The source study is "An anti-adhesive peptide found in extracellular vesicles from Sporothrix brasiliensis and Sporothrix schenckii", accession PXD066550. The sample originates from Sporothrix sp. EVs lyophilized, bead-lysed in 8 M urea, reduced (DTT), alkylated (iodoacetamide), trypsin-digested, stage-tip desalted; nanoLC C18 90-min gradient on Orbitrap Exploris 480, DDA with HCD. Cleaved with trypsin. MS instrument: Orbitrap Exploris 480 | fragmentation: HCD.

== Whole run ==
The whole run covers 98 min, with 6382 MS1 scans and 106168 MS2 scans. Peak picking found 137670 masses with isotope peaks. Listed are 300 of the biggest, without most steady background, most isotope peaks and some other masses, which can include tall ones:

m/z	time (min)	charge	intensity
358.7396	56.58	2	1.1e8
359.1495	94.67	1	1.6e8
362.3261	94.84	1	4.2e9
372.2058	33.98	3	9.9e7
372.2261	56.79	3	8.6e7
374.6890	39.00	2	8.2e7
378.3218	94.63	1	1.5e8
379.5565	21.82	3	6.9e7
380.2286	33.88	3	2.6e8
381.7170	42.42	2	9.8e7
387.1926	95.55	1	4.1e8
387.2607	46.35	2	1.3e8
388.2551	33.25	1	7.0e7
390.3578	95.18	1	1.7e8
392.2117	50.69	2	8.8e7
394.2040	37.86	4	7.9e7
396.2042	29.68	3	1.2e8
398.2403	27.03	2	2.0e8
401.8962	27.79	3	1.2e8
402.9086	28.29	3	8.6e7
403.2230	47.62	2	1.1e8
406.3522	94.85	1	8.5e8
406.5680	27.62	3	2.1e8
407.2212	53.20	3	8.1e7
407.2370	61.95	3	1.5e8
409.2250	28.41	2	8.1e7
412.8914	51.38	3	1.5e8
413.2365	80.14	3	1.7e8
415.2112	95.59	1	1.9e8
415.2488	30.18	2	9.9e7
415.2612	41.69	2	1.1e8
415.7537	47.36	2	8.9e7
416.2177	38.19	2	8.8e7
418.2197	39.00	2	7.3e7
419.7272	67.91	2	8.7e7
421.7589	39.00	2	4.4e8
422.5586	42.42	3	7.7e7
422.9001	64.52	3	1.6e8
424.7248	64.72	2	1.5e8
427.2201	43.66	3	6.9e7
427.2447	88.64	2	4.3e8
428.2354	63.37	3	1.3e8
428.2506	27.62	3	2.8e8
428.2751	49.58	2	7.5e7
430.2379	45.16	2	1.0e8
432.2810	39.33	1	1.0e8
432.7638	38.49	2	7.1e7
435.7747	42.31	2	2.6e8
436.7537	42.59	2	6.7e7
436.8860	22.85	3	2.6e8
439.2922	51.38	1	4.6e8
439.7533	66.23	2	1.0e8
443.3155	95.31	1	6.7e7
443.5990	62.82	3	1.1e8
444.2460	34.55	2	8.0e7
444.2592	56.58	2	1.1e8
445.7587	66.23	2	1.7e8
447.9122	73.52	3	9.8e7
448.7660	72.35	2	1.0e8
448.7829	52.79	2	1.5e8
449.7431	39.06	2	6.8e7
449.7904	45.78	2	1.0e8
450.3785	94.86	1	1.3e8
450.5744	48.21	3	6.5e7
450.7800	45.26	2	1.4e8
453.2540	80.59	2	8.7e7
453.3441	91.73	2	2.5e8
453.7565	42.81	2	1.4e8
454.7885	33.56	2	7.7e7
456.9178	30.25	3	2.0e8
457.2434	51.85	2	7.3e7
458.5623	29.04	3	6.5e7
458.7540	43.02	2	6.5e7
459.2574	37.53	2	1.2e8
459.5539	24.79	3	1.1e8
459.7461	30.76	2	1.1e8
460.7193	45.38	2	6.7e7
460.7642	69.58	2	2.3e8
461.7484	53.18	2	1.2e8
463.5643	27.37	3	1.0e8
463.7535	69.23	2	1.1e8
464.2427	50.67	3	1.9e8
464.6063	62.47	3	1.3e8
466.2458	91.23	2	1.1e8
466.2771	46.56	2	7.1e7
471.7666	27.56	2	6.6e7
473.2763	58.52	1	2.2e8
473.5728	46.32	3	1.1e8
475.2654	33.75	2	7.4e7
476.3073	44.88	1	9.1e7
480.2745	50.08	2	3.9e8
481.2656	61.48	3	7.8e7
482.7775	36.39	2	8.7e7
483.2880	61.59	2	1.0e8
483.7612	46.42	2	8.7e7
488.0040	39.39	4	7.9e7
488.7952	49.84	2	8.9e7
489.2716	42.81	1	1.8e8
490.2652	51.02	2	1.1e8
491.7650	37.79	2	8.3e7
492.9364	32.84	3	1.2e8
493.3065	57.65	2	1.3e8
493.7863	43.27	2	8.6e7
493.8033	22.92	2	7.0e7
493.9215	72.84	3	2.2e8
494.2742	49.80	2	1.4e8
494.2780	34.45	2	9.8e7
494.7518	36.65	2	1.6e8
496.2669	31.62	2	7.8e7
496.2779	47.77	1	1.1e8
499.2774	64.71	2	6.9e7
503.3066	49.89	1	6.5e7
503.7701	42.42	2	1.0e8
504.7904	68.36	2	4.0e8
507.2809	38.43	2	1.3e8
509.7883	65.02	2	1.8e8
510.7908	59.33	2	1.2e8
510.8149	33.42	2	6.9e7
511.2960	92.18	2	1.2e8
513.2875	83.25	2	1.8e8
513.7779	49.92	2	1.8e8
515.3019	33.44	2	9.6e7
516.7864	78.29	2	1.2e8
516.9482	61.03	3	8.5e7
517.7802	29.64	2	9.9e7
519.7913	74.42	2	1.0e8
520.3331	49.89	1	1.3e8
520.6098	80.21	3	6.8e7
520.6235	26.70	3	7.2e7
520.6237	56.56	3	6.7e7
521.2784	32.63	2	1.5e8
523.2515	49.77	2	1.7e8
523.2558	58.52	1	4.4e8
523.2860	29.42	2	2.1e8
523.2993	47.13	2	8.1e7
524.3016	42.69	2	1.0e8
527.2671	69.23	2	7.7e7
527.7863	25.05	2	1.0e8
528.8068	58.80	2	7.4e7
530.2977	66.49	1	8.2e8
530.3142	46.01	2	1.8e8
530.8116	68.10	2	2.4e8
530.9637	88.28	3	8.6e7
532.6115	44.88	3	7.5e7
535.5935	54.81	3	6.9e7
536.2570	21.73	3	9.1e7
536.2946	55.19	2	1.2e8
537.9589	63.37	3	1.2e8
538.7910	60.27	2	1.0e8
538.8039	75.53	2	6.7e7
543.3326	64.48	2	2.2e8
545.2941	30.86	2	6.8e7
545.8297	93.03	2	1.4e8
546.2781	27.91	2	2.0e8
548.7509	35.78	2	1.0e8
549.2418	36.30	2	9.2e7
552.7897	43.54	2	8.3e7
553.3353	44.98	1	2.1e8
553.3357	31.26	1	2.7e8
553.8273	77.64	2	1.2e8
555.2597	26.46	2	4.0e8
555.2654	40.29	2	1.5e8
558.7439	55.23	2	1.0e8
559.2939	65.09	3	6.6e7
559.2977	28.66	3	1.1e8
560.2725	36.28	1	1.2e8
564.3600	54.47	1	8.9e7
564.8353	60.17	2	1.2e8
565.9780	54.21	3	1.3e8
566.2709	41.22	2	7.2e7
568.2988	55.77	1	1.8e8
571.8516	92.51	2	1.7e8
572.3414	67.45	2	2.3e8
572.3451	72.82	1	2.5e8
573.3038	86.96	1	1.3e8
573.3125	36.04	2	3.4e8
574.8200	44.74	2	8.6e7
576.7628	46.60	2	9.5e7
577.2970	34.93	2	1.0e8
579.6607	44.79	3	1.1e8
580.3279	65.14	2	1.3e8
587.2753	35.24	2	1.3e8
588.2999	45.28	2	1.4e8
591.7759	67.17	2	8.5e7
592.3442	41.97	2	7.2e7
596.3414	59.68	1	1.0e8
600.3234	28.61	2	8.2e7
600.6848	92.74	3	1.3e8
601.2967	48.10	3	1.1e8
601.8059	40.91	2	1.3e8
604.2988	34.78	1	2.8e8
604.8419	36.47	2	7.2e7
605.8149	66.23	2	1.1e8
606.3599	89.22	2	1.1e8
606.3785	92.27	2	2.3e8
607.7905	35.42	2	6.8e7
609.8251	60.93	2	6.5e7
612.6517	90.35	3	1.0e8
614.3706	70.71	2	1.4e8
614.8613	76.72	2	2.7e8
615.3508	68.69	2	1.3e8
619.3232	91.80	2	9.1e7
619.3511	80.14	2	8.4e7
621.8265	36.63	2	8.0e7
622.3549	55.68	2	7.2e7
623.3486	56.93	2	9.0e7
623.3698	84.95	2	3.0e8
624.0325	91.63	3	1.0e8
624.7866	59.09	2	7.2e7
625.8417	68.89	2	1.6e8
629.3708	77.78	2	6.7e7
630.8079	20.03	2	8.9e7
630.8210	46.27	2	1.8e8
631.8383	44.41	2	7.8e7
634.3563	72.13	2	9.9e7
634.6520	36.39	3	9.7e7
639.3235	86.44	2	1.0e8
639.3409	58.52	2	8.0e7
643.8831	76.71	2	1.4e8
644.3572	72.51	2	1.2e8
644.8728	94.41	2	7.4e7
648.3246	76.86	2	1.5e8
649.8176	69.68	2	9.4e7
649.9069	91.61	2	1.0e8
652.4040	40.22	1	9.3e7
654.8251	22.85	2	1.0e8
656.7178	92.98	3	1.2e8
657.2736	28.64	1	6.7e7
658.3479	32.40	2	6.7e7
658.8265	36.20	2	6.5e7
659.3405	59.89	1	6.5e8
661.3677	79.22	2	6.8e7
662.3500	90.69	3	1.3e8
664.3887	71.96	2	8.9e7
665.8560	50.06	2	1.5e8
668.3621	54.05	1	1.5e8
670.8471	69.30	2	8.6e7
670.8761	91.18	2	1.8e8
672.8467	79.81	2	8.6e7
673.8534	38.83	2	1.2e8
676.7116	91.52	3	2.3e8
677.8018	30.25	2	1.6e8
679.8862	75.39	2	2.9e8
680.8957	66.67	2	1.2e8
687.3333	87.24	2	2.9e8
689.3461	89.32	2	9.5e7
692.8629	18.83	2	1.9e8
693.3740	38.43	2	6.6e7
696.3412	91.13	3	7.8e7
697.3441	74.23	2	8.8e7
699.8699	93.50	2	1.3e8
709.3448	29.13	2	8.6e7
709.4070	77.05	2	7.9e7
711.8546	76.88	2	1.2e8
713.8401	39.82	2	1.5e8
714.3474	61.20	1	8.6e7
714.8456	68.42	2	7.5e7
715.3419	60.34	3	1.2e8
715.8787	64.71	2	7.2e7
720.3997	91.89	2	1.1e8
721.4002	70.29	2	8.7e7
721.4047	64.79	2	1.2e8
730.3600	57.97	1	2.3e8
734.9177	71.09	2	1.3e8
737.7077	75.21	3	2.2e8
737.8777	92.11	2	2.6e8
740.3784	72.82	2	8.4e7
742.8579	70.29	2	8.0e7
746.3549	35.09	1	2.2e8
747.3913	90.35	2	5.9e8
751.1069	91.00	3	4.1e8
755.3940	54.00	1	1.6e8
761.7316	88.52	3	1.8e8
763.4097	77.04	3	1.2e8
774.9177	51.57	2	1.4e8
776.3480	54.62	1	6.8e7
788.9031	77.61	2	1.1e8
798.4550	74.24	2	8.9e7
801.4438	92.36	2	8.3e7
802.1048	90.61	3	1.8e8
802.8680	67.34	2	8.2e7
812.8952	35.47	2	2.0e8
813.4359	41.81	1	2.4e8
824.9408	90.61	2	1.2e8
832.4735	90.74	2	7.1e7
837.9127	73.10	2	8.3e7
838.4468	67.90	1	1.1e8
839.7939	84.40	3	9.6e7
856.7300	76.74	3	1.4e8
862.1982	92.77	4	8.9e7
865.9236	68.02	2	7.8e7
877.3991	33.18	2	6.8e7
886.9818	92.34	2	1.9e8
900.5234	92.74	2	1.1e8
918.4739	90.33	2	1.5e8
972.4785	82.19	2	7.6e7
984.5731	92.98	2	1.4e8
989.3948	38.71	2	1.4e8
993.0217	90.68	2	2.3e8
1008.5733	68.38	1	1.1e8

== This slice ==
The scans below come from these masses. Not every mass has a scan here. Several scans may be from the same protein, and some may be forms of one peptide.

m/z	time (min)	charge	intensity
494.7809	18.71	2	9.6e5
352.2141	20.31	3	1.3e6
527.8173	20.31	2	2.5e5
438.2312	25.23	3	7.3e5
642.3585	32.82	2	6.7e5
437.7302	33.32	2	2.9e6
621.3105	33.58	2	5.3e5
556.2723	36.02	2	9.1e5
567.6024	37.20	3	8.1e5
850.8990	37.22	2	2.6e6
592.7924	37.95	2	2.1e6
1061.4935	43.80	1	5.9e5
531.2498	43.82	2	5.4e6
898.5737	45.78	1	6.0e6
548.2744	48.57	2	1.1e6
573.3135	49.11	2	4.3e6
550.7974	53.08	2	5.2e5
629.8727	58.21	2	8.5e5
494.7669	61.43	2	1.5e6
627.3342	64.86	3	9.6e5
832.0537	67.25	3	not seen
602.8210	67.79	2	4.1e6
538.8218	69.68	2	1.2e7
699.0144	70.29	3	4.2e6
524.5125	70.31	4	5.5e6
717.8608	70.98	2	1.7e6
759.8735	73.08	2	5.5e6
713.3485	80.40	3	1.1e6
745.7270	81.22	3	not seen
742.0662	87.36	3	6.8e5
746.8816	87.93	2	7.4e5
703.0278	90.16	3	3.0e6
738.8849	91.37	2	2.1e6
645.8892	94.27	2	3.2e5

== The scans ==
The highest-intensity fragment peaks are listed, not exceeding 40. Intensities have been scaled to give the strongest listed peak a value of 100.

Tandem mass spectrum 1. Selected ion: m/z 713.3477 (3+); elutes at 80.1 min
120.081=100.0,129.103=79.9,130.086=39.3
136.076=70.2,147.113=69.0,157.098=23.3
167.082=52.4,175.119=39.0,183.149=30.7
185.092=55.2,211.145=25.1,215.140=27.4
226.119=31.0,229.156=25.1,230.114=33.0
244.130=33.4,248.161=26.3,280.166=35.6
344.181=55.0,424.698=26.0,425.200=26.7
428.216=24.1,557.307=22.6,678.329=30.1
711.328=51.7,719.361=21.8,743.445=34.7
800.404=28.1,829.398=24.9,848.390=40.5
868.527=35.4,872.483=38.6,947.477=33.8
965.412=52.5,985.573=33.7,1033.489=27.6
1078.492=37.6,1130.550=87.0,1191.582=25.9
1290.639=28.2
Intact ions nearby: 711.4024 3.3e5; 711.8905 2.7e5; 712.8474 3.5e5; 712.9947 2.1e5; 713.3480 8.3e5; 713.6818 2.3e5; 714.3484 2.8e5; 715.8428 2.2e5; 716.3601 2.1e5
Peak identities: 147.113 is y_1, 248.161 is y_2, 711.328 is y_7, 848.390 is y_8, 424.698 is y_8(2+), 965.412 is b_7, 1078.492 is b_8, 1191.582 is b_9, 1290.639 is b_10, 129.103 is y_1-H2O, 130.086 is y_1-NH3, 120.081 is imm. F, 136.076 is imm. Y, 425.200 is y_8(2+)+i
Peptide: (carb)-FDYRPQDLIVHGGDYATK - outside chance
Protein: Formate dehydrogenase (FDH1_2, A0ABP0BVT4, Sporothrix eucalyptigena), if the peptide is right

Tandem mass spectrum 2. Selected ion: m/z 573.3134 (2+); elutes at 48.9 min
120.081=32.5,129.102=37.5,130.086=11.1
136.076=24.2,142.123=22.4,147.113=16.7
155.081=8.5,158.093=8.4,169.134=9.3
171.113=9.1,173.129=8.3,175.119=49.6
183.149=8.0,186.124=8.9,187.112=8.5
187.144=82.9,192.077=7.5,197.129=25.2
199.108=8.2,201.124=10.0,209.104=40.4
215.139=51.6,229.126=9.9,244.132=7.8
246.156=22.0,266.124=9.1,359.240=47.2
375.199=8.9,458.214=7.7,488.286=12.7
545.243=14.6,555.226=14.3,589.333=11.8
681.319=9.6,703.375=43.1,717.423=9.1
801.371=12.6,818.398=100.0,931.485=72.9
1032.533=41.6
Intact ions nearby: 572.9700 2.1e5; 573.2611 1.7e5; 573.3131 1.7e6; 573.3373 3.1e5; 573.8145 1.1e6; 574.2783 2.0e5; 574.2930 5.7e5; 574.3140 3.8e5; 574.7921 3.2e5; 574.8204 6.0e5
Peak identities: 175.119 is y_1, 246.156 is y_2, 375.199 is y_3, 488.286 is y_4, 589.333 is y_5, 703.375 is y_6, 818.398 is y_7, 931.485 is y_8, 1032.533 is y_9, 215.139 is b_2, 158.093 is y_1-NH3, 801.371 is y_7-NH3, 197.129 is b_2-H2O, 187.144 is a_2
Peptide: ITIDNTLEAR - secure
Protein: V-ATPase V1 sector subunit E (VMA4, A0ABP0CFU5, Sporothrix eucalyptigena)

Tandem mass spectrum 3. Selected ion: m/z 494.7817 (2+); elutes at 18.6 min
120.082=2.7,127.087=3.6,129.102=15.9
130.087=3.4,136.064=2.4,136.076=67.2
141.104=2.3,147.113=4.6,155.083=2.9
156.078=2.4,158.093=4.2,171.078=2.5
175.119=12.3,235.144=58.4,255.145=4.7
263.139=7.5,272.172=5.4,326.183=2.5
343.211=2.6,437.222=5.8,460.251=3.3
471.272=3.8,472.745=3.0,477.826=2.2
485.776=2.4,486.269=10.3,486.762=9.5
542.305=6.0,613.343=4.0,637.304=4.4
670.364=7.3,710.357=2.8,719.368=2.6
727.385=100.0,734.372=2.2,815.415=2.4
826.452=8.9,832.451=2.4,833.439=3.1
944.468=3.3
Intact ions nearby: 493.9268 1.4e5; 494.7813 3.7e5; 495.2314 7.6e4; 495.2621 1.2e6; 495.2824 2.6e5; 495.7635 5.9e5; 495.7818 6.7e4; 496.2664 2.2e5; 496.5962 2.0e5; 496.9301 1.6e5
Peak identities: 175.119 is y_1, 719.368 is y_6, 832.451 is y_7, 158.093 is y_1-NH3, 471.272 is y_4-H2O, 815.415 is y_7-NH3, 485.776 is parent-H2O(2+), 486.269 is parent-NH3(2+)
Peptide: RLTELNSR - favoured
Protein: Guanine nucleotide-binding protein subunit gamma (STE18, A0ABP0BM63, Sporothrix eucalyptigena), if the peptide is right

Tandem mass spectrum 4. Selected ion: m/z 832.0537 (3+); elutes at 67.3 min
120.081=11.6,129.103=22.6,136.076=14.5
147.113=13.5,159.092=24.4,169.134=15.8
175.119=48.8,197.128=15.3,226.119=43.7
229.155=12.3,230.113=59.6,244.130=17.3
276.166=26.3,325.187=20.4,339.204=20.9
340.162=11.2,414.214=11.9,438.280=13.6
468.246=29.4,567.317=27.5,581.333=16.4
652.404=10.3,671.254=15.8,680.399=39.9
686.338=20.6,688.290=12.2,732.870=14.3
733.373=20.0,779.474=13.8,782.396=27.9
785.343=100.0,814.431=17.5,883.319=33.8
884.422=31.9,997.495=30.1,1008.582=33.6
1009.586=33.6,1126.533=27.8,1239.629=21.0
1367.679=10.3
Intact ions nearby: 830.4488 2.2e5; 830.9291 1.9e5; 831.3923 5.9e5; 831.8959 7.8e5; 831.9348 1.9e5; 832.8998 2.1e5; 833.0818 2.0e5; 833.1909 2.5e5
Peak identities: none made
Peptide: unassigned

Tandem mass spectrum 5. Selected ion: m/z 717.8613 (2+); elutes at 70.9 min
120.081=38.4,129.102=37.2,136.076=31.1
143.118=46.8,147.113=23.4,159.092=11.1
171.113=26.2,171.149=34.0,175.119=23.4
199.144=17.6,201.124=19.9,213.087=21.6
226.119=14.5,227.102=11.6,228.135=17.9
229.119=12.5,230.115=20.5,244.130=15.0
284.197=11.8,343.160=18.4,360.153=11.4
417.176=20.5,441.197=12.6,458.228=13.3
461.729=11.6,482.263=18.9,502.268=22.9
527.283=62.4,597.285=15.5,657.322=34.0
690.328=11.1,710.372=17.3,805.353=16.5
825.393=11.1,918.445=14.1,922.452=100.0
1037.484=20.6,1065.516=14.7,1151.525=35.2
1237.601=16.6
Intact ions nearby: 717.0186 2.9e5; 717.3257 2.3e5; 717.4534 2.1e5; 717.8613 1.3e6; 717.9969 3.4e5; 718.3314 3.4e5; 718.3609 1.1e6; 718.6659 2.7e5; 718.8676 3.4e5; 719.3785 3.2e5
Peak identities: 147.113 is y_1, 482.263 is y_4, 597.285 is y_5, 710.372 is y_6, 825.393 is y_7, 922.452 is y_8, 461.729 is y_8(2+), 1037.484 is y_9, 1151.525 is y_10, 171.113 is b_2, 284.197 is b_3, 129.102 is y_1-H2O, 143.118 is a_2, 201.124 is int(DI-CO), 213.087 is int(DP), 228.135 is int(IN), 229.119 is int(DI), 343.160 is int(IND), 441.197 is int(DPDI), 120.081 is imm. F
Peptide: GLINDPDIDSTFK - secure
Protein: Phospho-2-dehydro-3-deoxyheptonate aldolase (ARO4, A0ABP0CLE1, Sporothrix eucalyptigena)

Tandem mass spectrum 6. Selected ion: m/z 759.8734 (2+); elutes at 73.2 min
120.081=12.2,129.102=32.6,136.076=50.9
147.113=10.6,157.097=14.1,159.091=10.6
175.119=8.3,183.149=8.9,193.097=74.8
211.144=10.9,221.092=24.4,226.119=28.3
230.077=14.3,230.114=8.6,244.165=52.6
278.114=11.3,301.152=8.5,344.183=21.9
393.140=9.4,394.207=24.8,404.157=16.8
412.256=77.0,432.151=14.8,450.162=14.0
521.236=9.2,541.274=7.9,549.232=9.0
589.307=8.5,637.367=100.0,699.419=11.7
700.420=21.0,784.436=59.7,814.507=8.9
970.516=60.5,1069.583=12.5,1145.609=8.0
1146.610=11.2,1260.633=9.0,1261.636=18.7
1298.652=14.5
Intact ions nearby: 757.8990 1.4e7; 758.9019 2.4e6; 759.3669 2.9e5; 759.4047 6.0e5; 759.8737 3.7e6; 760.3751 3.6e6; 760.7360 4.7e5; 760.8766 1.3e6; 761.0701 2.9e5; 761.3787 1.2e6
Peak identities: 147.113 is y_1, 244.165 is y_2, 412.256 is y_4, 637.367 is y_6, 784.436 is y_7, 970.516 is y_8, 1069.583 is y_9, 1298.652 is y_12, 221.092 is b_2, 278.114 is b_3, 450.162 is b_5, 549.232 is b_6, 129.102 is y_1-H2O, 432.151 is b_5-H2O, 193.097 is a_2, 521.236 is a_6, 226.119 is int(PQ), 230.077 is int(GGD), 393.140 is int(YGGD), 394.207 is int(PQPA), 120.081 is imm. F, 136.076 is imm. Y, 159.091 is imm. W
Peptide: GYGGDVWFPQPAPK - secure
Protein: Formate dehydrogenase (FDH1_2, A0ABP0BVT4, Sporothrix eucalyptigena)

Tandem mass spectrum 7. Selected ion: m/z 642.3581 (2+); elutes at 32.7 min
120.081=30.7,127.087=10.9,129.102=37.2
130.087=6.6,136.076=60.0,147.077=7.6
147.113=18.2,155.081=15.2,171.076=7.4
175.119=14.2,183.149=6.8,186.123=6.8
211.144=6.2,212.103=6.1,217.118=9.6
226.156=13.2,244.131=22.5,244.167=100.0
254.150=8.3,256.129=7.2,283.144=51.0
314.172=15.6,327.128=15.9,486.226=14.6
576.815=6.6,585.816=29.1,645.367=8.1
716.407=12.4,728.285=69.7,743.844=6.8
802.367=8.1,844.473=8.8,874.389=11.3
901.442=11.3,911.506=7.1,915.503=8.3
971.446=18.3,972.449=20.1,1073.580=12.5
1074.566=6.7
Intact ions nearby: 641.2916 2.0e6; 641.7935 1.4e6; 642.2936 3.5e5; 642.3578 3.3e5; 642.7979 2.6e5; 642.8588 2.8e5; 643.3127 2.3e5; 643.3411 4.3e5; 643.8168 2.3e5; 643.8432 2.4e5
Peak identities: 175.119 is y_1, 645.367 is y_5, 716.407 is y_6, 844.473 is y_7, 915.503 is y_8, 1073.580 is y_10, 585.816 is y_11(2+), 211.144 is b_2, 576.815 is y_11-H2O(2+), 183.149 is a_2
Peptide: IPGTAQATIQQR - secure
Protein: Transcription initiation factor TFIID subunit 1 histone acetyltransferase domain-containing protein (SEPCBS57363_003652, A0ABP0DRU8, Sporothrix epigloea)

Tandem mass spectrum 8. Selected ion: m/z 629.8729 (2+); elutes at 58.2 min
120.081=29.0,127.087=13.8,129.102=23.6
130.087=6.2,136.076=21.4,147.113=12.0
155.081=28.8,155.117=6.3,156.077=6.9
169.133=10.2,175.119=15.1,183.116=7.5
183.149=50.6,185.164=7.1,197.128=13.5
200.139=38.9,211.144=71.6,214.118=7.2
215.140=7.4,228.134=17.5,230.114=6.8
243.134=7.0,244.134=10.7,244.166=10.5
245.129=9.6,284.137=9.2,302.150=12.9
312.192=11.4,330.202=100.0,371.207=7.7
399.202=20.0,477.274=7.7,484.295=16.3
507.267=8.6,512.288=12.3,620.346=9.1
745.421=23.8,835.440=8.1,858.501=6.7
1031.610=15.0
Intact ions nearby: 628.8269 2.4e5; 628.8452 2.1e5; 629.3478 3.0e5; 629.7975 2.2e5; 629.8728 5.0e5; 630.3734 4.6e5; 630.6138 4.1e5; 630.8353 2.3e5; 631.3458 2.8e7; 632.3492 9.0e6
Peak identities: 147.113 is y_1, 1031.610 is y_11, 228.134 is b_2, 129.102 is y_1-H2O, 130.087 is y_1-NH3, 200.139 is a_2
Peptide: NLGSTGITVAVVK - uncertain
Protein: phosphoserine transaminase (SER1, A0ABP0BHV5, Sporothrix eucalyptigena), if the peptide is right

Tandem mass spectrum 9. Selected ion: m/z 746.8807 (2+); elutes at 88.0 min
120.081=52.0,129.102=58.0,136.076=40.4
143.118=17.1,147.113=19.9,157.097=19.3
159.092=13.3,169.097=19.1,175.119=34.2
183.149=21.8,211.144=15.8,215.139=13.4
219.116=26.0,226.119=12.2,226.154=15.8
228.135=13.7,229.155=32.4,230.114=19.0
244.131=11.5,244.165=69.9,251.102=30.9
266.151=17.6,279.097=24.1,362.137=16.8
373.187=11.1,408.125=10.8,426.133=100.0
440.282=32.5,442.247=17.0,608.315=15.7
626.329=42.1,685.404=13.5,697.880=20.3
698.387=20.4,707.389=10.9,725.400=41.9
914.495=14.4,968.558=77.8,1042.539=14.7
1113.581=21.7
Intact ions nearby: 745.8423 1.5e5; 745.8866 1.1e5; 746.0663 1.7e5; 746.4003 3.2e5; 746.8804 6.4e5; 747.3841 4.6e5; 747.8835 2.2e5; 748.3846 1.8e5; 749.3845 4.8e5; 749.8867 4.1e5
Peak identities: 147.113 is y_1, 244.165 is y_2, 685.404 is y_6, 968.558 is y_9, 279.097 is b_2, 426.133 is b_3, 129.102 is y_1-H2O, 226.154 is y_2-H2O, 362.137 is b_3-CH4SO, 408.125 is b_3-H2O, 251.102 is a_2, 373.187 is int(SVW), 442.247 is int(VWGV), 626.329 is int(PSVWGV), 136.076 is imm. Y, 159.092 is imm. W
Peptide: DYM(ox)VPSVWGVVPK - secure
Protein: Guanine nucleotide-binding protein subunit gamma (STE18, A0ABP0BM63, Sporothrix eucalyptigena)

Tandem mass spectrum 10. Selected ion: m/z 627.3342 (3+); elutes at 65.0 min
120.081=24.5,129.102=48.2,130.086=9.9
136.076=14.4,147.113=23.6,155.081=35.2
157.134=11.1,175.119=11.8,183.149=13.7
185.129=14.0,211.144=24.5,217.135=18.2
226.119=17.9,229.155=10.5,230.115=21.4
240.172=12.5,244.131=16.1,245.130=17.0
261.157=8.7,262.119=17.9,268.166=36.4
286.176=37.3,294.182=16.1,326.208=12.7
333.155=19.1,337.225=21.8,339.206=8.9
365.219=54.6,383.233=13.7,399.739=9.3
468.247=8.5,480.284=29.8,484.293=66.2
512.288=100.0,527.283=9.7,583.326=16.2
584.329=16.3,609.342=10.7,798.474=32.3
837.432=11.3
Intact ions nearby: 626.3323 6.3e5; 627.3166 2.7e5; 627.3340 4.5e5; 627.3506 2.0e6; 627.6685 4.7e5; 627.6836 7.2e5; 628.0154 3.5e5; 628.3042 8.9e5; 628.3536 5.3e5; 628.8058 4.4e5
Peak identities: 147.113 is y_1, 261.157 is y_2, 185.129 is b_2, 129.102 is y_1-H2O, 130.086 is y_1-NH3, 244.131 is y_2-NH3, 157.134 is a_2
Peptide: LAITAGIGSDHVDLNAANK - uncertain
Protein: Formate dehydrogenase (FDH1_2, A0ABP0BVT4, Sporothrix eucalyptigena), if the peptide is right

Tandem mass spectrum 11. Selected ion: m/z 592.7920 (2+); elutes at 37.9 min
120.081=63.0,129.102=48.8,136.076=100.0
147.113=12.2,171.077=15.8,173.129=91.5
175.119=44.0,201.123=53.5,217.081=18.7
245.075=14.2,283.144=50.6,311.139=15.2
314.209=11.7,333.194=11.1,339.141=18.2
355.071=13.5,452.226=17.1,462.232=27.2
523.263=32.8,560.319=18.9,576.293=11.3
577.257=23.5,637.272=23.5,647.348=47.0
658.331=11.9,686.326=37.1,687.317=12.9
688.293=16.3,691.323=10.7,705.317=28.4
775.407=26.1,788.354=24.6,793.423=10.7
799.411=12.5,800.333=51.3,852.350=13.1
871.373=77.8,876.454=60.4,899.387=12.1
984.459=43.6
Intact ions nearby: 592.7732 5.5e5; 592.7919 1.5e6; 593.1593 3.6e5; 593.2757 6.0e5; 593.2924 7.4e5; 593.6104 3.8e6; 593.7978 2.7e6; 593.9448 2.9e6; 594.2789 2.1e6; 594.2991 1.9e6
Peak identities: 175.119 is y_1, 637.272 is y_5, 800.333 is y_6, 871.373 is y_7, 984.459 is y_8, 201.123 is b_2, 314.209 is b_3, 173.129 is a_2, 136.076 is imm. Y
Peptide: SIIAYC(cam)NSTR - secure
Protein: Guanine nucleotide-binding protein subunit gamma (STE18, A0ABP0BM63, Sporothrix eucalyptigena)

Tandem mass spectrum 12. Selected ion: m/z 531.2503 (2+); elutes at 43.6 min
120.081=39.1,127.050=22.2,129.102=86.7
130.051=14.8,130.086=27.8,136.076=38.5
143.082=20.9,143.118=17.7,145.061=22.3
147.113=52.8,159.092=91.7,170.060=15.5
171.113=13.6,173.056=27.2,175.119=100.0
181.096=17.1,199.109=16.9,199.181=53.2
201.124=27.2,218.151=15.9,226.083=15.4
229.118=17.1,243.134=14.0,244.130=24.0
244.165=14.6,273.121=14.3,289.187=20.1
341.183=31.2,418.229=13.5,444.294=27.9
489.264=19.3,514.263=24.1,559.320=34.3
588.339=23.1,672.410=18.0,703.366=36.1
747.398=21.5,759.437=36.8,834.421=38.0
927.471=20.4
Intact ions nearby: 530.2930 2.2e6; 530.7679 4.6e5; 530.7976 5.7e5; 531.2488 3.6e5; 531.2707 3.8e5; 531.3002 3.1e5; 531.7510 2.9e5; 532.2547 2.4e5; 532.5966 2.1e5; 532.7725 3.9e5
Peak identities: 147.113 is y_1, 218.151 is y_2, 289.187 is y_3, 418.229 is y_4, 489.264 is y_5, 588.339 is y_6, 703.366 is y_7, 173.056 is b_2, 129.102 is y_1-H2O, 130.086 is y_1-NH3, 201.124 is y_2-NH3, 145.061 is a_2, 159.092 is imm. W
Peptide: GDWDVAEAAK - secure
Protein: Formate dehydrogenase (FDH1_2, A0ABP0BVT4, Sporothrix eucalyptigena) (or a close relative)

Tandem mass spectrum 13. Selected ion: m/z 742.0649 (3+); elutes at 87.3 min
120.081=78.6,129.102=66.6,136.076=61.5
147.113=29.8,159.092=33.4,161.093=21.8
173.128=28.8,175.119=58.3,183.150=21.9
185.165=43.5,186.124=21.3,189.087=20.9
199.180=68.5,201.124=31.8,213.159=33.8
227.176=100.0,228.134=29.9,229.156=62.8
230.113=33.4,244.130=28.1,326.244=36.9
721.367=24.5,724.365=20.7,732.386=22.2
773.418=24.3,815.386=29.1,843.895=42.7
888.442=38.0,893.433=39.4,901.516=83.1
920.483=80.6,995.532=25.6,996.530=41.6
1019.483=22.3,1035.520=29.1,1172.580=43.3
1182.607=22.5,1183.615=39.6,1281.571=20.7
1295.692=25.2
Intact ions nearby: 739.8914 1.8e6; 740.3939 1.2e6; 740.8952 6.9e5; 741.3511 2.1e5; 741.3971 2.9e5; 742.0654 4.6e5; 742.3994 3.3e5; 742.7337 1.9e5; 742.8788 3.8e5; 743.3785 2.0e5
Peak identities: 175.119 is y_1, 920.483 is y_8, 1035.520 is y_9, 1172.580 is y_10, 815.386 is y_14(2+), 843.895 is y_15(2+), 893.433 is y_16(2+), 227.176 is b_2, 326.244 is b_3, 199.180 is a_2, 244.130 is int(ATA), 136.076 is imm. Y
Peptide: LLVIVGPC(cam)SIHDPATAIEYR - uncertain; LLVIVGPC(cam)SIHDPATALEYR - outside chance
Leucine and isoleucine cannot be told apart here.
Protein: Phospho-2-dehydro-3-deoxyheptonate aldolase (ARO4, A0ABP0CLE1, Sporothrix eucalyptigena)

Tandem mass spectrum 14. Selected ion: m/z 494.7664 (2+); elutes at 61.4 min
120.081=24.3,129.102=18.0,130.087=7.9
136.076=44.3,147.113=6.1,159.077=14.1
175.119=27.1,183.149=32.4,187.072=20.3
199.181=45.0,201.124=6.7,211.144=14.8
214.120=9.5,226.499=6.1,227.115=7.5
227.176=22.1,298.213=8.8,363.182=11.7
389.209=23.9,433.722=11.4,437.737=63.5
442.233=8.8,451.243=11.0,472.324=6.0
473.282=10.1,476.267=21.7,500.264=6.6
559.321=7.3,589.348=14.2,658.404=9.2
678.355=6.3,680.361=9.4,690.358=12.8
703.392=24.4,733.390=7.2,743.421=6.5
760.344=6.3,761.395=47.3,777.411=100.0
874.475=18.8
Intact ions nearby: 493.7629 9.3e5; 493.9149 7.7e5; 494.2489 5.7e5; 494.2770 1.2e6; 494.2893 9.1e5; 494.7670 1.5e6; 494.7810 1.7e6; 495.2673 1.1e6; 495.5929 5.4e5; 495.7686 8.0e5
Peak identities: 175.119 is y_1, 363.182 is y_3, 476.267 is y_4, 589.348 is y_5, 703.392 is y_6, 187.072 is b_2, 159.077 is a_2
Peptide: DAVNIIMGR - secure
Protein: Phospho-2-dehydro-3-deoxyheptonate aldolase (ARO4, A0ABP0CLE1, Sporothrix eucalyptigena)

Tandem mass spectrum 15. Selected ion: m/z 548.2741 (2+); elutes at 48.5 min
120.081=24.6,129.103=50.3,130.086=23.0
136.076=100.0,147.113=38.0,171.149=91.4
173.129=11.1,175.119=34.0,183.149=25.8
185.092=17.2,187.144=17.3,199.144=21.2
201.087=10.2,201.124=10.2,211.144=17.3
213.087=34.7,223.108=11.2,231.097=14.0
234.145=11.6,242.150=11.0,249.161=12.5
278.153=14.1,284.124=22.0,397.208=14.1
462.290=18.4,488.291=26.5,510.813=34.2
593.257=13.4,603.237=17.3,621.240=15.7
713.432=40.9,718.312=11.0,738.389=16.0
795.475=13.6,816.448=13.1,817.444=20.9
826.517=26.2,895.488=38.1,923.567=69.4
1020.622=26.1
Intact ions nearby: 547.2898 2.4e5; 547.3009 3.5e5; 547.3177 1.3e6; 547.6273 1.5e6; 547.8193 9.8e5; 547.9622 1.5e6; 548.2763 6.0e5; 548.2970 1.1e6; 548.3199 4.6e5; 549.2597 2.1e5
Peak identities: 147.113 is y_1, 278.153 is y_2, 488.291 is y_4, 738.389 is y_6, 129.103 is y_1-H2O, 130.086 is y_1-NH3, 231.097 is a_2, 136.076 is imm. Y
Peptide: EEVSYPIMK - secure
Protein: dolichyl-diphosphooligosaccharide--protein glycotransferase (STT3, A0ABP0C675, Sporothrix eucalyptigena)

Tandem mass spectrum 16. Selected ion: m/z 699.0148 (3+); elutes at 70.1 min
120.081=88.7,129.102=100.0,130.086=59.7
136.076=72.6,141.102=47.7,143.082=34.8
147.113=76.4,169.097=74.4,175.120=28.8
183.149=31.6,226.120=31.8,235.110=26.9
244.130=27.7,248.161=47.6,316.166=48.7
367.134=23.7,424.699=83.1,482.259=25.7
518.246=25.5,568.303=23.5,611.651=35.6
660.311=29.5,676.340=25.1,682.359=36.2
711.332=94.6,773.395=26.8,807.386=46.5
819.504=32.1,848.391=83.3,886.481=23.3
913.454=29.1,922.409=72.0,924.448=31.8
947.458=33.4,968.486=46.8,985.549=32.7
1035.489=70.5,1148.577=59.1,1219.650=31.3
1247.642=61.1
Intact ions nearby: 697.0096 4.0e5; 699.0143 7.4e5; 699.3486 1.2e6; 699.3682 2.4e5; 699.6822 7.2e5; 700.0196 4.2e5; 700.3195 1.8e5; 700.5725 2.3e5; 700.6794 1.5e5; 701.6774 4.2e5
Peak identities: 147.113 is y_1, 248.161 is y_2, 482.259 is y_4, 711.332 is y_7, 848.391 is y_8, 424.699 is y_8(2+), 947.458 is y_9, 611.651 is y_16(3+), 807.386 is b_6, 922.409 is b_7, 1035.489 is b_8, 518.246 is b_8(2+), 1148.577 is b_9, 1247.642 is b_10, 924.448 is b_16(2+), 129.102 is y_1-H2O, 130.086 is y_1-NH3, 235.110 is a_2, 1219.650 is a_10, 226.120 is int(PQ), 367.134 is int(HGGD), 120.081 is imm. F, 136.076 is imm. Y
Peptide: FDYRPQDLIVHGGDYATK - secure
Protein: Formate dehydrogenase (FDH1_2, A0ABP0BVT4, Sporothrix eucalyptigena)

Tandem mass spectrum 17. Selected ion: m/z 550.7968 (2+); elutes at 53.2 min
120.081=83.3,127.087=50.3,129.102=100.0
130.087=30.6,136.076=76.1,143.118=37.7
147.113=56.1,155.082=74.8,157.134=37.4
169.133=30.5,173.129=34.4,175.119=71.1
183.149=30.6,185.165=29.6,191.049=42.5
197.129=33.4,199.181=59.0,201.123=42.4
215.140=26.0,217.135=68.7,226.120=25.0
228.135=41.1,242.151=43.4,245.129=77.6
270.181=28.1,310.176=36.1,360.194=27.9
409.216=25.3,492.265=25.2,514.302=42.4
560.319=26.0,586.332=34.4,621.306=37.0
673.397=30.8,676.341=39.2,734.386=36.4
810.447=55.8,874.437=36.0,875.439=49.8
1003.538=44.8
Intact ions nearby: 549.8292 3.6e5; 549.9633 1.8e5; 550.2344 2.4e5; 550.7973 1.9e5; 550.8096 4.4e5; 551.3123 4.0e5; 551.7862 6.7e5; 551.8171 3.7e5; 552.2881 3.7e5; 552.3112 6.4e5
Peak identities: 175.119 is y_1, 560.319 is y_5, 673.397 is y_6, 1003.538 is y_9, 155.082 is b_2, 127.087 is a_2
Peptide: PGSWLVNTAR - secure
Protein: Formate dehydrogenase (FDH1_2, A0ABP0BVT4, Sporothrix eucalyptigena)

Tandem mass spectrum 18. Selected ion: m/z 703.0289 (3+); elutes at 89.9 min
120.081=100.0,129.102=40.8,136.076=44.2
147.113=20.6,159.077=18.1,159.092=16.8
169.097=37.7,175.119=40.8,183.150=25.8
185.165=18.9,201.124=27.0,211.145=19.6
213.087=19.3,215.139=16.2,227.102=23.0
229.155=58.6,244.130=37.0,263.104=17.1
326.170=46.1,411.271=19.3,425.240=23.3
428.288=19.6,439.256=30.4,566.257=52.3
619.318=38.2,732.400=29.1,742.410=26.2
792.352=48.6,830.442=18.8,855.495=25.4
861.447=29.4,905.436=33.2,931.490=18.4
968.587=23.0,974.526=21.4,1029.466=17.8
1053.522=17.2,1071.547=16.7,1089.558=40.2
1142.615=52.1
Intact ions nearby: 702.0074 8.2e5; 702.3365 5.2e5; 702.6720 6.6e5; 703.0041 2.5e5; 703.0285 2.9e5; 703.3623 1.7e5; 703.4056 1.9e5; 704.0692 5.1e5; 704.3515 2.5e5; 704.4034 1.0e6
Peak identities: 175.119 is y_1, 830.442 is y_7, 931.490 is y_8, 1089.558 is y_10, 566.257 is b_5, 792.352 is b_7, 905.436 is b_8, 1071.547 is y_10-H2O, 326.170 is int(D(me)VP), 439.256 is int(VPEL)
Peptide: HAED(me)VPELLGTTENELGIR - outside chance; HAE(me)DVPELLGTTENELGIR - outside chance
The peaks do not settle the modification site.
Protein: Formate dehydrogenase (FDH1_2, A0ABP0BVT4, Sporothrix eucalyptigena), if the peptide is right

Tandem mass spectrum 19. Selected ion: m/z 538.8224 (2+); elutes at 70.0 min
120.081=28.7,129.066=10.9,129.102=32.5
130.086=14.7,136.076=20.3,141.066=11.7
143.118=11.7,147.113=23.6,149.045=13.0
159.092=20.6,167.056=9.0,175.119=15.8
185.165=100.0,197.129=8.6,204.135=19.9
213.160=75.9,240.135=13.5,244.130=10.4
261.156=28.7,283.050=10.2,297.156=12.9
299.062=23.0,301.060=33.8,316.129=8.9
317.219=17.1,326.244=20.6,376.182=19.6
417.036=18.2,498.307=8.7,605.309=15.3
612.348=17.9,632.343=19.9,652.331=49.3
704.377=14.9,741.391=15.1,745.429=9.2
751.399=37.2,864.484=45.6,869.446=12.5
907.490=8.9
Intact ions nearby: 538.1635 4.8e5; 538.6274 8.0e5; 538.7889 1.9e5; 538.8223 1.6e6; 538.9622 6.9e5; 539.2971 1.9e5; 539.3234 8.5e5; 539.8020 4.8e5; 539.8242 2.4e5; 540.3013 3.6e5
Peak identities: 147.113 is y_1, 204.135 is y_2, 261.156 is y_3, 376.182 is y_4, 652.331 is y_6, 751.399 is y_7, 864.484 is y_8, 213.160 is b_2, 326.244 is b_3, 129.102 is y_1-H2O, 130.086 is y_1-NH3, 244.130 is y_3-NH3, 185.165 is a_2, 136.076 is imm. Y
Peptide: VLLVLYDGGK - secure
Protein: Formate dehydrogenase (FDH1_2, A0ABP0BVT4, Sporothrix eucalyptigena)

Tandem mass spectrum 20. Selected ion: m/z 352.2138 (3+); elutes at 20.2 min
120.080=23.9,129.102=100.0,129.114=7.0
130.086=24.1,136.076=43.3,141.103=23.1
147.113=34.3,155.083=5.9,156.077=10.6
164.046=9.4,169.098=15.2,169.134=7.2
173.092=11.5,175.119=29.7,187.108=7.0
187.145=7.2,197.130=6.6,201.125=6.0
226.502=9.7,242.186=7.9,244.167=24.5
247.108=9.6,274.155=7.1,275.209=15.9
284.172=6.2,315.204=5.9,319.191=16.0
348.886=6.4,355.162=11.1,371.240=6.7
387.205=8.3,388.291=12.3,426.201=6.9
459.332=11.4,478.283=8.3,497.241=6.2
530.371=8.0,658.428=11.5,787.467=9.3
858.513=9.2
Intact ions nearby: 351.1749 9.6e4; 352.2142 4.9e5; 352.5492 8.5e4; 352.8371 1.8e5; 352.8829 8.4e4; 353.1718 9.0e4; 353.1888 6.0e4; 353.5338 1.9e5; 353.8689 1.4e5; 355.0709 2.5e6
Peak identities: 147.113 is y_1, 275.209 is y_2, 388.291 is y_3, 459.332 is y_4, 530.371 is y_5, 658.428 is y_7, 787.467 is y_8, 858.513 is y_9, 478.283 is y_10(2+), 319.191 is y_10(3+), 197.130 is b_2, 129.102 is y_1-H2O, 130.086 is y_1-NH3, 169.134 is a_2, 355.162 is int(PAEG), 426.201 is int(PAEGA), 497.241 is int(PAEGAA)
Peptide: VPAEGAAALKK - secure
Protein: a variant or close relative of Phospho-2-dehydro-3-deoxyheptonate aldolase (ARO4, A0ABP0CLE1, Sporothrix eucalyptigena)

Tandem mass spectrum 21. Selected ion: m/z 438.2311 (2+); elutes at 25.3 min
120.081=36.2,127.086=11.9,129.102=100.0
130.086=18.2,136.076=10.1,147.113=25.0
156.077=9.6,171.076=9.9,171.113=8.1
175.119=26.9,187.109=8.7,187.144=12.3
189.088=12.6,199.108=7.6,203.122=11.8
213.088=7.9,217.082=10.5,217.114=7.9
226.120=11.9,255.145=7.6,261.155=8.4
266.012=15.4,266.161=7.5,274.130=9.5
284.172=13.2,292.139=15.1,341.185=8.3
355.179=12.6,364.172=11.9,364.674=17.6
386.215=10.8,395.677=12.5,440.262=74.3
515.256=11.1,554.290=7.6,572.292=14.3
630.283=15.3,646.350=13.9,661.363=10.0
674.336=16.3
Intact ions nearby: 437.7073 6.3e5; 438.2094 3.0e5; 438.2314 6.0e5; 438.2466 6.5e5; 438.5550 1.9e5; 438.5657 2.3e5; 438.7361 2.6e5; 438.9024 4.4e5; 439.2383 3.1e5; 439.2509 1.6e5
Peak identities: 147.113 is y_1, 129.102 is y_1-H2O, 130.086 is y_1-NH3
Peptide: DRGATLDK - uncertain; VEADELAK at M+1 - outside chance
More than one peptide fits the precursor and some of the fragments.
Protein: WW domain-containing protein (SEPCBS119000_004275, A0ABP0DR72, Sporothrix epigloea), if the peptide is right

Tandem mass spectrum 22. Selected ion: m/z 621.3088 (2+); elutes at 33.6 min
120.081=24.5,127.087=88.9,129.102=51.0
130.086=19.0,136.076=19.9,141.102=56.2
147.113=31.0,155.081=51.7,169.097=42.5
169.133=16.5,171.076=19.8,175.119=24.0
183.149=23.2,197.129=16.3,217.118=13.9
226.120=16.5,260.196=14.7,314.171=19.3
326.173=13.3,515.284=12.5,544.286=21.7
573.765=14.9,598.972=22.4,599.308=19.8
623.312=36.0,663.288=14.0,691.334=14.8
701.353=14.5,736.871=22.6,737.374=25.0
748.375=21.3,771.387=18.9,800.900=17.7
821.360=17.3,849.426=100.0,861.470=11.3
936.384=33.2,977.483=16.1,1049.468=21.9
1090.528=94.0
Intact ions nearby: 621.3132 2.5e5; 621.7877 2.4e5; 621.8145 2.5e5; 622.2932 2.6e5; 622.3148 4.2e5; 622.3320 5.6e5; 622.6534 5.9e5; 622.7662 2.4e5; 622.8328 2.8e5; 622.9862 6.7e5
Peak identities: none made
Peptide: unknown

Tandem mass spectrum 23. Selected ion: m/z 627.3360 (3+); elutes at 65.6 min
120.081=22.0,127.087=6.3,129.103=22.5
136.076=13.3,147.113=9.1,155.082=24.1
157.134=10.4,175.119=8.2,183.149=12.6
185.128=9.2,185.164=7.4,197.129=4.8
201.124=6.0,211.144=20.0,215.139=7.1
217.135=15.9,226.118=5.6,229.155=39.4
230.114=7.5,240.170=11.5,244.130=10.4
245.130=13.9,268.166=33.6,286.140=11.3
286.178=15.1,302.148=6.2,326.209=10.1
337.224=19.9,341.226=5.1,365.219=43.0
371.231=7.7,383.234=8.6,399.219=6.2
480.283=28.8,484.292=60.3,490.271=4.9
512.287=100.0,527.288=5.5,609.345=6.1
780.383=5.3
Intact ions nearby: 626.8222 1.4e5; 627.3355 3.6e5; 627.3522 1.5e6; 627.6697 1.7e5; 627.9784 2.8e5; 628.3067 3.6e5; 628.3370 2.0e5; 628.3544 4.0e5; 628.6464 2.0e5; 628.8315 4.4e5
Peak identities: 147.113 is y_1, 185.128 is b_2, 129.103 is y_1-H2O, 244.130 is y_2-NH3, 157.134 is a_2
Peptide: LAITAGIGSDHVDLNAANK - uncertain
Protein: Formate dehydrogenase (FDH1_2, A0ABP0BVT4, Sporothrix eucalyptigena), if the peptide is right

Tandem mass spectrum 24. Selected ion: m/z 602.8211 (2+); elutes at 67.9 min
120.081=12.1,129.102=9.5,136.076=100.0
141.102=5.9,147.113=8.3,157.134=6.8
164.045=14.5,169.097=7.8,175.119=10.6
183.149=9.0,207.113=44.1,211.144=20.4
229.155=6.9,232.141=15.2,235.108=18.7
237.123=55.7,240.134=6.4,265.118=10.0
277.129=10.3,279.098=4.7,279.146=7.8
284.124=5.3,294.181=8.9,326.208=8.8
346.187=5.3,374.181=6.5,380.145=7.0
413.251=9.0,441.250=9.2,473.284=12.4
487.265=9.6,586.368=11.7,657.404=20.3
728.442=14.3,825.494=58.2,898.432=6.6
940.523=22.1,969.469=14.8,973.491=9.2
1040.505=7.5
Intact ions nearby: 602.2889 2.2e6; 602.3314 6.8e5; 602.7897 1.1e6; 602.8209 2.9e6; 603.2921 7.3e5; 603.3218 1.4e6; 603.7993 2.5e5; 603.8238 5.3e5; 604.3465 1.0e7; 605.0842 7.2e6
Peak identities: 175.119 is y_1, 473.284 is y_4, 586.368 is y_5, 657.404 is y_6, 728.442 is y_7, 825.494 is y_8, 413.251 is y_8(2+), 940.523 is y_9, 265.118 is b_2, 380.145 is b_3, 237.123 is a_2, 141.102 is int(PA-CO), 169.097 is int(PA), 240.134 is int(PAA), 279.098 is int(YD), 284.124 is int(DPA), 136.076 is imm. Y
Peptide: TYDPAAILNAR - secure
Protein: KRR1 small subunit processome component (KRR1, A0ABP0B8B2, Sporothrix eucalyptigena)
Further peaks fit a co-eluting peptide: YAADNDLFFK [z=2] - 147.113 is y_1, 235.108 is b_2, 294.181 is y_2, 441.250 is y_3, 898.432 is y_7, 969.469 is y_8, 1040.505 is y_9

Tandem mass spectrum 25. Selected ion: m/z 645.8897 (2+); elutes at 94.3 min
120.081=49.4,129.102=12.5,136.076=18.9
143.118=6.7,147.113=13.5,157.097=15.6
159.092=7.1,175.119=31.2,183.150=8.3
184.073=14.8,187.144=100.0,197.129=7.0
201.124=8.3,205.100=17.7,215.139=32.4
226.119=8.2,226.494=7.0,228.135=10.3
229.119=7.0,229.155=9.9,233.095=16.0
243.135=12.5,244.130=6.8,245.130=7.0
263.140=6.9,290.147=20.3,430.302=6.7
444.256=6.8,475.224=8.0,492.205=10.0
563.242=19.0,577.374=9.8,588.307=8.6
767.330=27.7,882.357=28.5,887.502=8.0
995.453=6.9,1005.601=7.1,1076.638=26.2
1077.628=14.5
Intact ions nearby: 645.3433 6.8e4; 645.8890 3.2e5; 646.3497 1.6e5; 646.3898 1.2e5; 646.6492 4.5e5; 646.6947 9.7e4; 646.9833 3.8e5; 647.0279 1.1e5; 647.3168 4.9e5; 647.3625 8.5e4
Peak identities: 147.113 is y_1, 430.302 is y_4, 577.374 is y_5, 1005.601 is y_9, 1076.638 is y_10, 215.139 is b_2, 129.102 is y_1-H2O, 197.129 is b_2-H2O, 187.144 is a_2, 120.081 is imm. F
Peptide: TIATDVLFGLLK - probable
Protein: RNA helicase (PRP22, A0ABP0D399, Sporothrix eucalyptigena)

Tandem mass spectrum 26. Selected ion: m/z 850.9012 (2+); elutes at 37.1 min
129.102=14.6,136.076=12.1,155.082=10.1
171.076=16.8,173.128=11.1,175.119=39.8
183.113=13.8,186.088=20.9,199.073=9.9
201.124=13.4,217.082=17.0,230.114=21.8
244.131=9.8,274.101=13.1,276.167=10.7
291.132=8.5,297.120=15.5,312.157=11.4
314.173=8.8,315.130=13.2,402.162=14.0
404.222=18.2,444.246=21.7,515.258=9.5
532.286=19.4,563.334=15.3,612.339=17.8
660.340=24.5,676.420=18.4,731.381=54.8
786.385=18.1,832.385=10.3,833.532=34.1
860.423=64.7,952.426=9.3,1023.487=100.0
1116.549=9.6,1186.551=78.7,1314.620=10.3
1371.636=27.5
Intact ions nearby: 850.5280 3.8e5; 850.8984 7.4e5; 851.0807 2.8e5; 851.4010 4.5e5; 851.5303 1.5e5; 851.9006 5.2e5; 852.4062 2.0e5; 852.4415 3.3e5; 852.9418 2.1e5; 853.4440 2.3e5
Peak identities: 175.119 is y_1, 276.167 is y_2, 404.222 is y_3, 532.286 is y_4, 660.340 is y_5, 731.381 is y_6, 860.423 is y_7, 1023.487 is y_8, 1186.551 is y_9, 1314.620 is y_10, 1371.636 is y_11, 201.124 is b_2, 515.258 is y_4-NH3, 183.113 is b_2-H2O, 312.157 is b_3-H2O, 173.128 is a_2, 186.088 is int(GQ), 199.073 is int(SE-H2O), 217.082 is int(SE), 230.114 is int(QT), 274.101 is int(SEG), 297.120 is int(EGQ-H2O), 315.130 is int(EGQ), 402.162 is int(SEGQ), 136.076 is imm. Y
Peptide: ISEGQYYEAQQQTR - secure
Protein: DUF410 domain protein (SEPCBS57363_006332, A0ABP0E6M9, Sporothrix epigloea)

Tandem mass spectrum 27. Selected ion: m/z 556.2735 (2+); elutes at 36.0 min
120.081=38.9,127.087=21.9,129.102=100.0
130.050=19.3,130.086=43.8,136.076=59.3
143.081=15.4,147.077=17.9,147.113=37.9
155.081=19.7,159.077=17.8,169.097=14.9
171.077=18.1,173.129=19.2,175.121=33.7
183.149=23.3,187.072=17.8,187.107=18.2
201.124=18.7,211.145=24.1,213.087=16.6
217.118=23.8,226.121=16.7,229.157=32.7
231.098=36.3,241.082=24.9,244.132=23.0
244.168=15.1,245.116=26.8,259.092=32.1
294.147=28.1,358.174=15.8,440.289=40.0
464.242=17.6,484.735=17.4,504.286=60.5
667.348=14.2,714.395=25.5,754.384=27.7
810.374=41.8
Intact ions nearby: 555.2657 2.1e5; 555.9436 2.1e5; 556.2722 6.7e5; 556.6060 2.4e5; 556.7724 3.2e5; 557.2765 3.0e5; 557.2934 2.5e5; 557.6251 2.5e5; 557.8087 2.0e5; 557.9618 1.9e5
Relative to scan 15, the neutral mass is about 16.00 Da heavier. The peaks in common include that scan's y_1. Moved by the same mass: that scan's y_2 to 294.147, y_4 to 504.286, y_6 to 754.384.
Peak identities: 147.113 is y_1, 294.147 is y_2, 504.286 is y_4, 667.348 is y_5, 754.384 is y_6, 259.092 is b_2, 129.102 is y_1-H2O, 130.086 is y_1-NH3, 440.289 is y_4-CH4SO, 244.132 is y_4-NH3(2+), 241.082 is b_2-H2O, 231.098 is a_2, 136.076 is imm. Y
Peptide: EEVSYPIM(ox)K - secure
Protein: dolichyl-diphosphooligosaccharide--protein glycotransferase (STT3, A0ABP0C675, Sporothrix eucalyptigena)

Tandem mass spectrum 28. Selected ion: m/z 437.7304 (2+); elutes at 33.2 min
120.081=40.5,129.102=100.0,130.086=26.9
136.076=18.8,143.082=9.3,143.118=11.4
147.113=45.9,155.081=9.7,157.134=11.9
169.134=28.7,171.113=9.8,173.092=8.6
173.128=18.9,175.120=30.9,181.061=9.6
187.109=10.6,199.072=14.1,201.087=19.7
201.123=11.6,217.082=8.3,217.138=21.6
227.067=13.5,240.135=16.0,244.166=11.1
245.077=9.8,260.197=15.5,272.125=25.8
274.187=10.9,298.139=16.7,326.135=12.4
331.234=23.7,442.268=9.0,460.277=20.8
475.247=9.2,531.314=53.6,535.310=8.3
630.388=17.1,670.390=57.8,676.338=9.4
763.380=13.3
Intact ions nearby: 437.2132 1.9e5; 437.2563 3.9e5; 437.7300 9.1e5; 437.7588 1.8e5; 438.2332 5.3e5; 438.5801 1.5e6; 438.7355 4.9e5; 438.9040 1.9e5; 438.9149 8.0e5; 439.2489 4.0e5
Peak identities: 147.113 is y_1, 260.197 is y_2, 331.234 is y_3, 460.277 is y_4, 531.314 is y_5, 630.388 is y_6, 245.077 is b_2, 129.102 is y_1-H2O, 130.086 is y_1-NH3, 442.268 is y_4-H2O, 227.067 is b_2-H2O, 326.135 is b_3-H2O, 217.082 is a_2, 272.125 is int(AEA)
Peptide: EDVAEALK - secure
Protein: Formate dehydrogenase (FDH1_2, A0ABP0BVT4, Sporothrix eucalyptigena)

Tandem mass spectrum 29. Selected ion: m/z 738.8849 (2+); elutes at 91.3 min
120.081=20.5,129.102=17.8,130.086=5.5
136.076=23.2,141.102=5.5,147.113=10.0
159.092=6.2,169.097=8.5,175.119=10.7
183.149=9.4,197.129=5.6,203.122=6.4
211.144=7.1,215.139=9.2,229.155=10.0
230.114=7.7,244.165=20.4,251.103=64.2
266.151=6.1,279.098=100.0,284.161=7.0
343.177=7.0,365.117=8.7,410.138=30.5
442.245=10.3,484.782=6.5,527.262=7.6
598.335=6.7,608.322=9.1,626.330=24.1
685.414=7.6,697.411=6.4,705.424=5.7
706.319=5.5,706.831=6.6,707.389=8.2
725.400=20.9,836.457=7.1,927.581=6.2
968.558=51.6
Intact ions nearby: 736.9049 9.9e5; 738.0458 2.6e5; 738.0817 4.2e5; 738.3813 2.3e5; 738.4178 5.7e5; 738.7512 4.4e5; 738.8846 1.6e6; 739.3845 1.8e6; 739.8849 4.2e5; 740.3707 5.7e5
Against scan 9, this peptide measures about 15.99 Da lighter. The peaks in common include that scan's b_2, y_1, y_2 and y_9. Moved by the same mass: scan 9's b_3 to 410.138.
Peak identities: 147.113 is y_1, 244.165 is y_2, 968.558 is y_9, 484.782 is y_9(2+), 279.098 is b_2, 410.138 is b_3, 129.102 is y_1-H2O, 130.086 is y_1-NH3, 251.103 is a_2, 197.129 is int(VP), 266.151 is int(VPS-H2O), 284.161 is int(VPS), 343.177 is int(VWG), 442.245 is int(VWGV), 527.262 is int(PSVWG), 626.330 is int(PSVWGV), 136.076 is imm. Y, 159.092 is imm. W
Peptide: DYMVPSVWGVVPK - secure
Protein: Guanine nucleotide-binding protein subunit gamma (STE18, A0ABP0BM63, Sporothrix eucalyptigena)

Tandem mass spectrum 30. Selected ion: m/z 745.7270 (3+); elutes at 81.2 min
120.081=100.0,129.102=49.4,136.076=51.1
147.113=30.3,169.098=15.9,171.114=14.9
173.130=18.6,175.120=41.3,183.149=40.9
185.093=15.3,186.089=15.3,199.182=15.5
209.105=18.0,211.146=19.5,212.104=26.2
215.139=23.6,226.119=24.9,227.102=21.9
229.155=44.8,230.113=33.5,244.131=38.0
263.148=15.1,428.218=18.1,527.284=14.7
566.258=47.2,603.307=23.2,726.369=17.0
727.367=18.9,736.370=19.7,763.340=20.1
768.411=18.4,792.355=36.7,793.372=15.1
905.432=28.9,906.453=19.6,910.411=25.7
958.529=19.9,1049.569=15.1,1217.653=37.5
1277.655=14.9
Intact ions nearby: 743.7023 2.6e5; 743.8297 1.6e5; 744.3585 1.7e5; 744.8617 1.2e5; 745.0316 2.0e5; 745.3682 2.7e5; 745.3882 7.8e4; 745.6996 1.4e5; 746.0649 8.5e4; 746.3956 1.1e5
Peak identities: 147.113 is y_1, 958.529 is y_8, 1217.653 is y_11, 1049.569 is y_19(2+), 209.105 is b_2, 566.258 is b_5, 792.355 is b_7, 905.432 is b_8, 1277.655 is b_12, 129.102 is y_1-H2O
Peptide: HAED(me)VPELLGTTENELGIRK - outside chance; HAE(me)DVPELLGTTENELGIRK - outside chance
The peaks do not settle the modification site.
Protein: Formate dehydrogenase (FDH1_2, A0ABP0BVT4, Sporothrix eucalyptigena), if the peptide is right

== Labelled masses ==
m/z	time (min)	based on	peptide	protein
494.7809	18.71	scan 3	RLTELNSR (uncertain)	STE18, if the peptide is right
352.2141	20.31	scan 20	VPAEGAAALKK	a variant or close relative of ARO4
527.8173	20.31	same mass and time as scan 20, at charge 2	VPAEGAAALKK	a variant or close relative of ARO4
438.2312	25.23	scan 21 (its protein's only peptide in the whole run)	DRGATLDK (only a guess)	WW domain-containing protein (A0ABP0DR72), if the peptide is right (rests on one peptide)
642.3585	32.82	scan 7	IPGTAQATIQQR	Transcription initiation factor TFIID subunit 1 histone acetyltransferase domain-containing protein (A0ABP0DRU8)
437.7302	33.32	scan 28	EDVAEALK	Formate dehydrogenase (A0ABP0BVT4)
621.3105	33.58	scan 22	unassigned	-
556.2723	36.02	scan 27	EEVSYPIM(ox)K	STT3
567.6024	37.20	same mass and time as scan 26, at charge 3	ISEGQYYEAQQQTR	DUF410 domain protein (A0ABP0E6M9)
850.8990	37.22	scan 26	ISEGQYYEAQQQTR	DUF410 domain protein (A0ABP0E6M9)
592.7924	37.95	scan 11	SIIAYC(cam)NSTR	STE18
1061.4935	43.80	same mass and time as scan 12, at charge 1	GDWDVAEAAK	Formate dehydrogenase (A0ABP0BVT4) (or a close relative)
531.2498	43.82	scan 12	GDWDVAEAAK	Formate dehydrogenase (A0ABP0BVT4) (or a close relative)
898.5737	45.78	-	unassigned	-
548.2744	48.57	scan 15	EEVSYPIMK	STT3
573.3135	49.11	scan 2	ITIDNTLEAR	VMA4
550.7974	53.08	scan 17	PGSWLVNTAR	Formate dehydrogenase (A0ABP0BVT4)
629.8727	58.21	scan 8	NLGSTGITVAVVK (uncertain)	SER1, if the peptide is right
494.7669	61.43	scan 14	DAVNIIMGR	ARO4
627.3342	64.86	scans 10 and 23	LAITAGIGSDHVDLNAANK (uncertain)	Formate dehydrogenase (A0ABP0BVT4), if the peptide is right
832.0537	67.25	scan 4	unassigned	-
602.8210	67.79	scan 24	TYDPAAILNAR	KRR1
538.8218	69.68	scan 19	VLLVLYDGGK	Formate dehydrogenase (A0ABP0BVT4)
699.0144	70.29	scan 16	FDYRPQDLIVHGGDYATK	Formate dehydrogenase (A0ABP0BVT4)
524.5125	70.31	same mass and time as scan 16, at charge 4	FDYRPQDLIVHGGDYATK	Formate dehydrogenase (A0ABP0BVT4)
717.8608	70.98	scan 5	GLINDPDIDSTFK	ARO4
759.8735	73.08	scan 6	GYGGDVWFPQPAPK	Formate dehydrogenase (A0ABP0BVT4)
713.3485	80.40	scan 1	(carb)-FDYRPQDLIVHGGDYATK (only a guess)	Formate dehydrogenase (A0ABP0BVT4), if the peptide is right
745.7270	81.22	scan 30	HAED(me)VPELLGTTENELGIRK (only a guess)	Formate dehydrogenase (A0ABP0BVT4), if the peptide is right
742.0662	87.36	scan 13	LLVIVGPC(cam)SIHDPATAIEYR (I or L uncertain)	ARO4
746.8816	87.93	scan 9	DYM(ox)VPSVWGVVPK	STE18
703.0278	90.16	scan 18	HAED(me)VPELLGTTENELGIR (only a guess)	Formate dehydrogenase (A0ABP0BVT4), if the peptide is right
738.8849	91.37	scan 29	DYMVPSVWGVVPK	STE18
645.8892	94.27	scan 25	TIATDVLFGLLK	PRP22

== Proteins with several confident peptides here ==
- Scans 5, 13, 14 and 20: 4 peptides of Phospho-2-dehydro-3-deoxyheptonate aldolase (ARO4, A0ABP0CLE1, Sporothrix eucalyptigena) or of its close relatives.
- Scans 6, 12, 16, 17, 19 and 28: 6 peptides of Formate dehydrogenase (FDH1_2, A0ABP0BVT4, Sporothrix eucalyptigena). These scans cover residues 91-100, 236-245, 337-346, 353-360, 366-379 and 427-444 of its 452 residues. 1 of the peptides could also come from a close relative. Scans 1, 10, 18, 23 and 30 may belong here too.
- Scans 9, 11 and 29: 2 peptides of Guanine nucleotide-binding protein subunit gamma (STE18, A0ABP0BM63, Sporothrix eucalyptigena). These scans cover residues 54-76 of its 93 residues. Scan 3 may belong here too.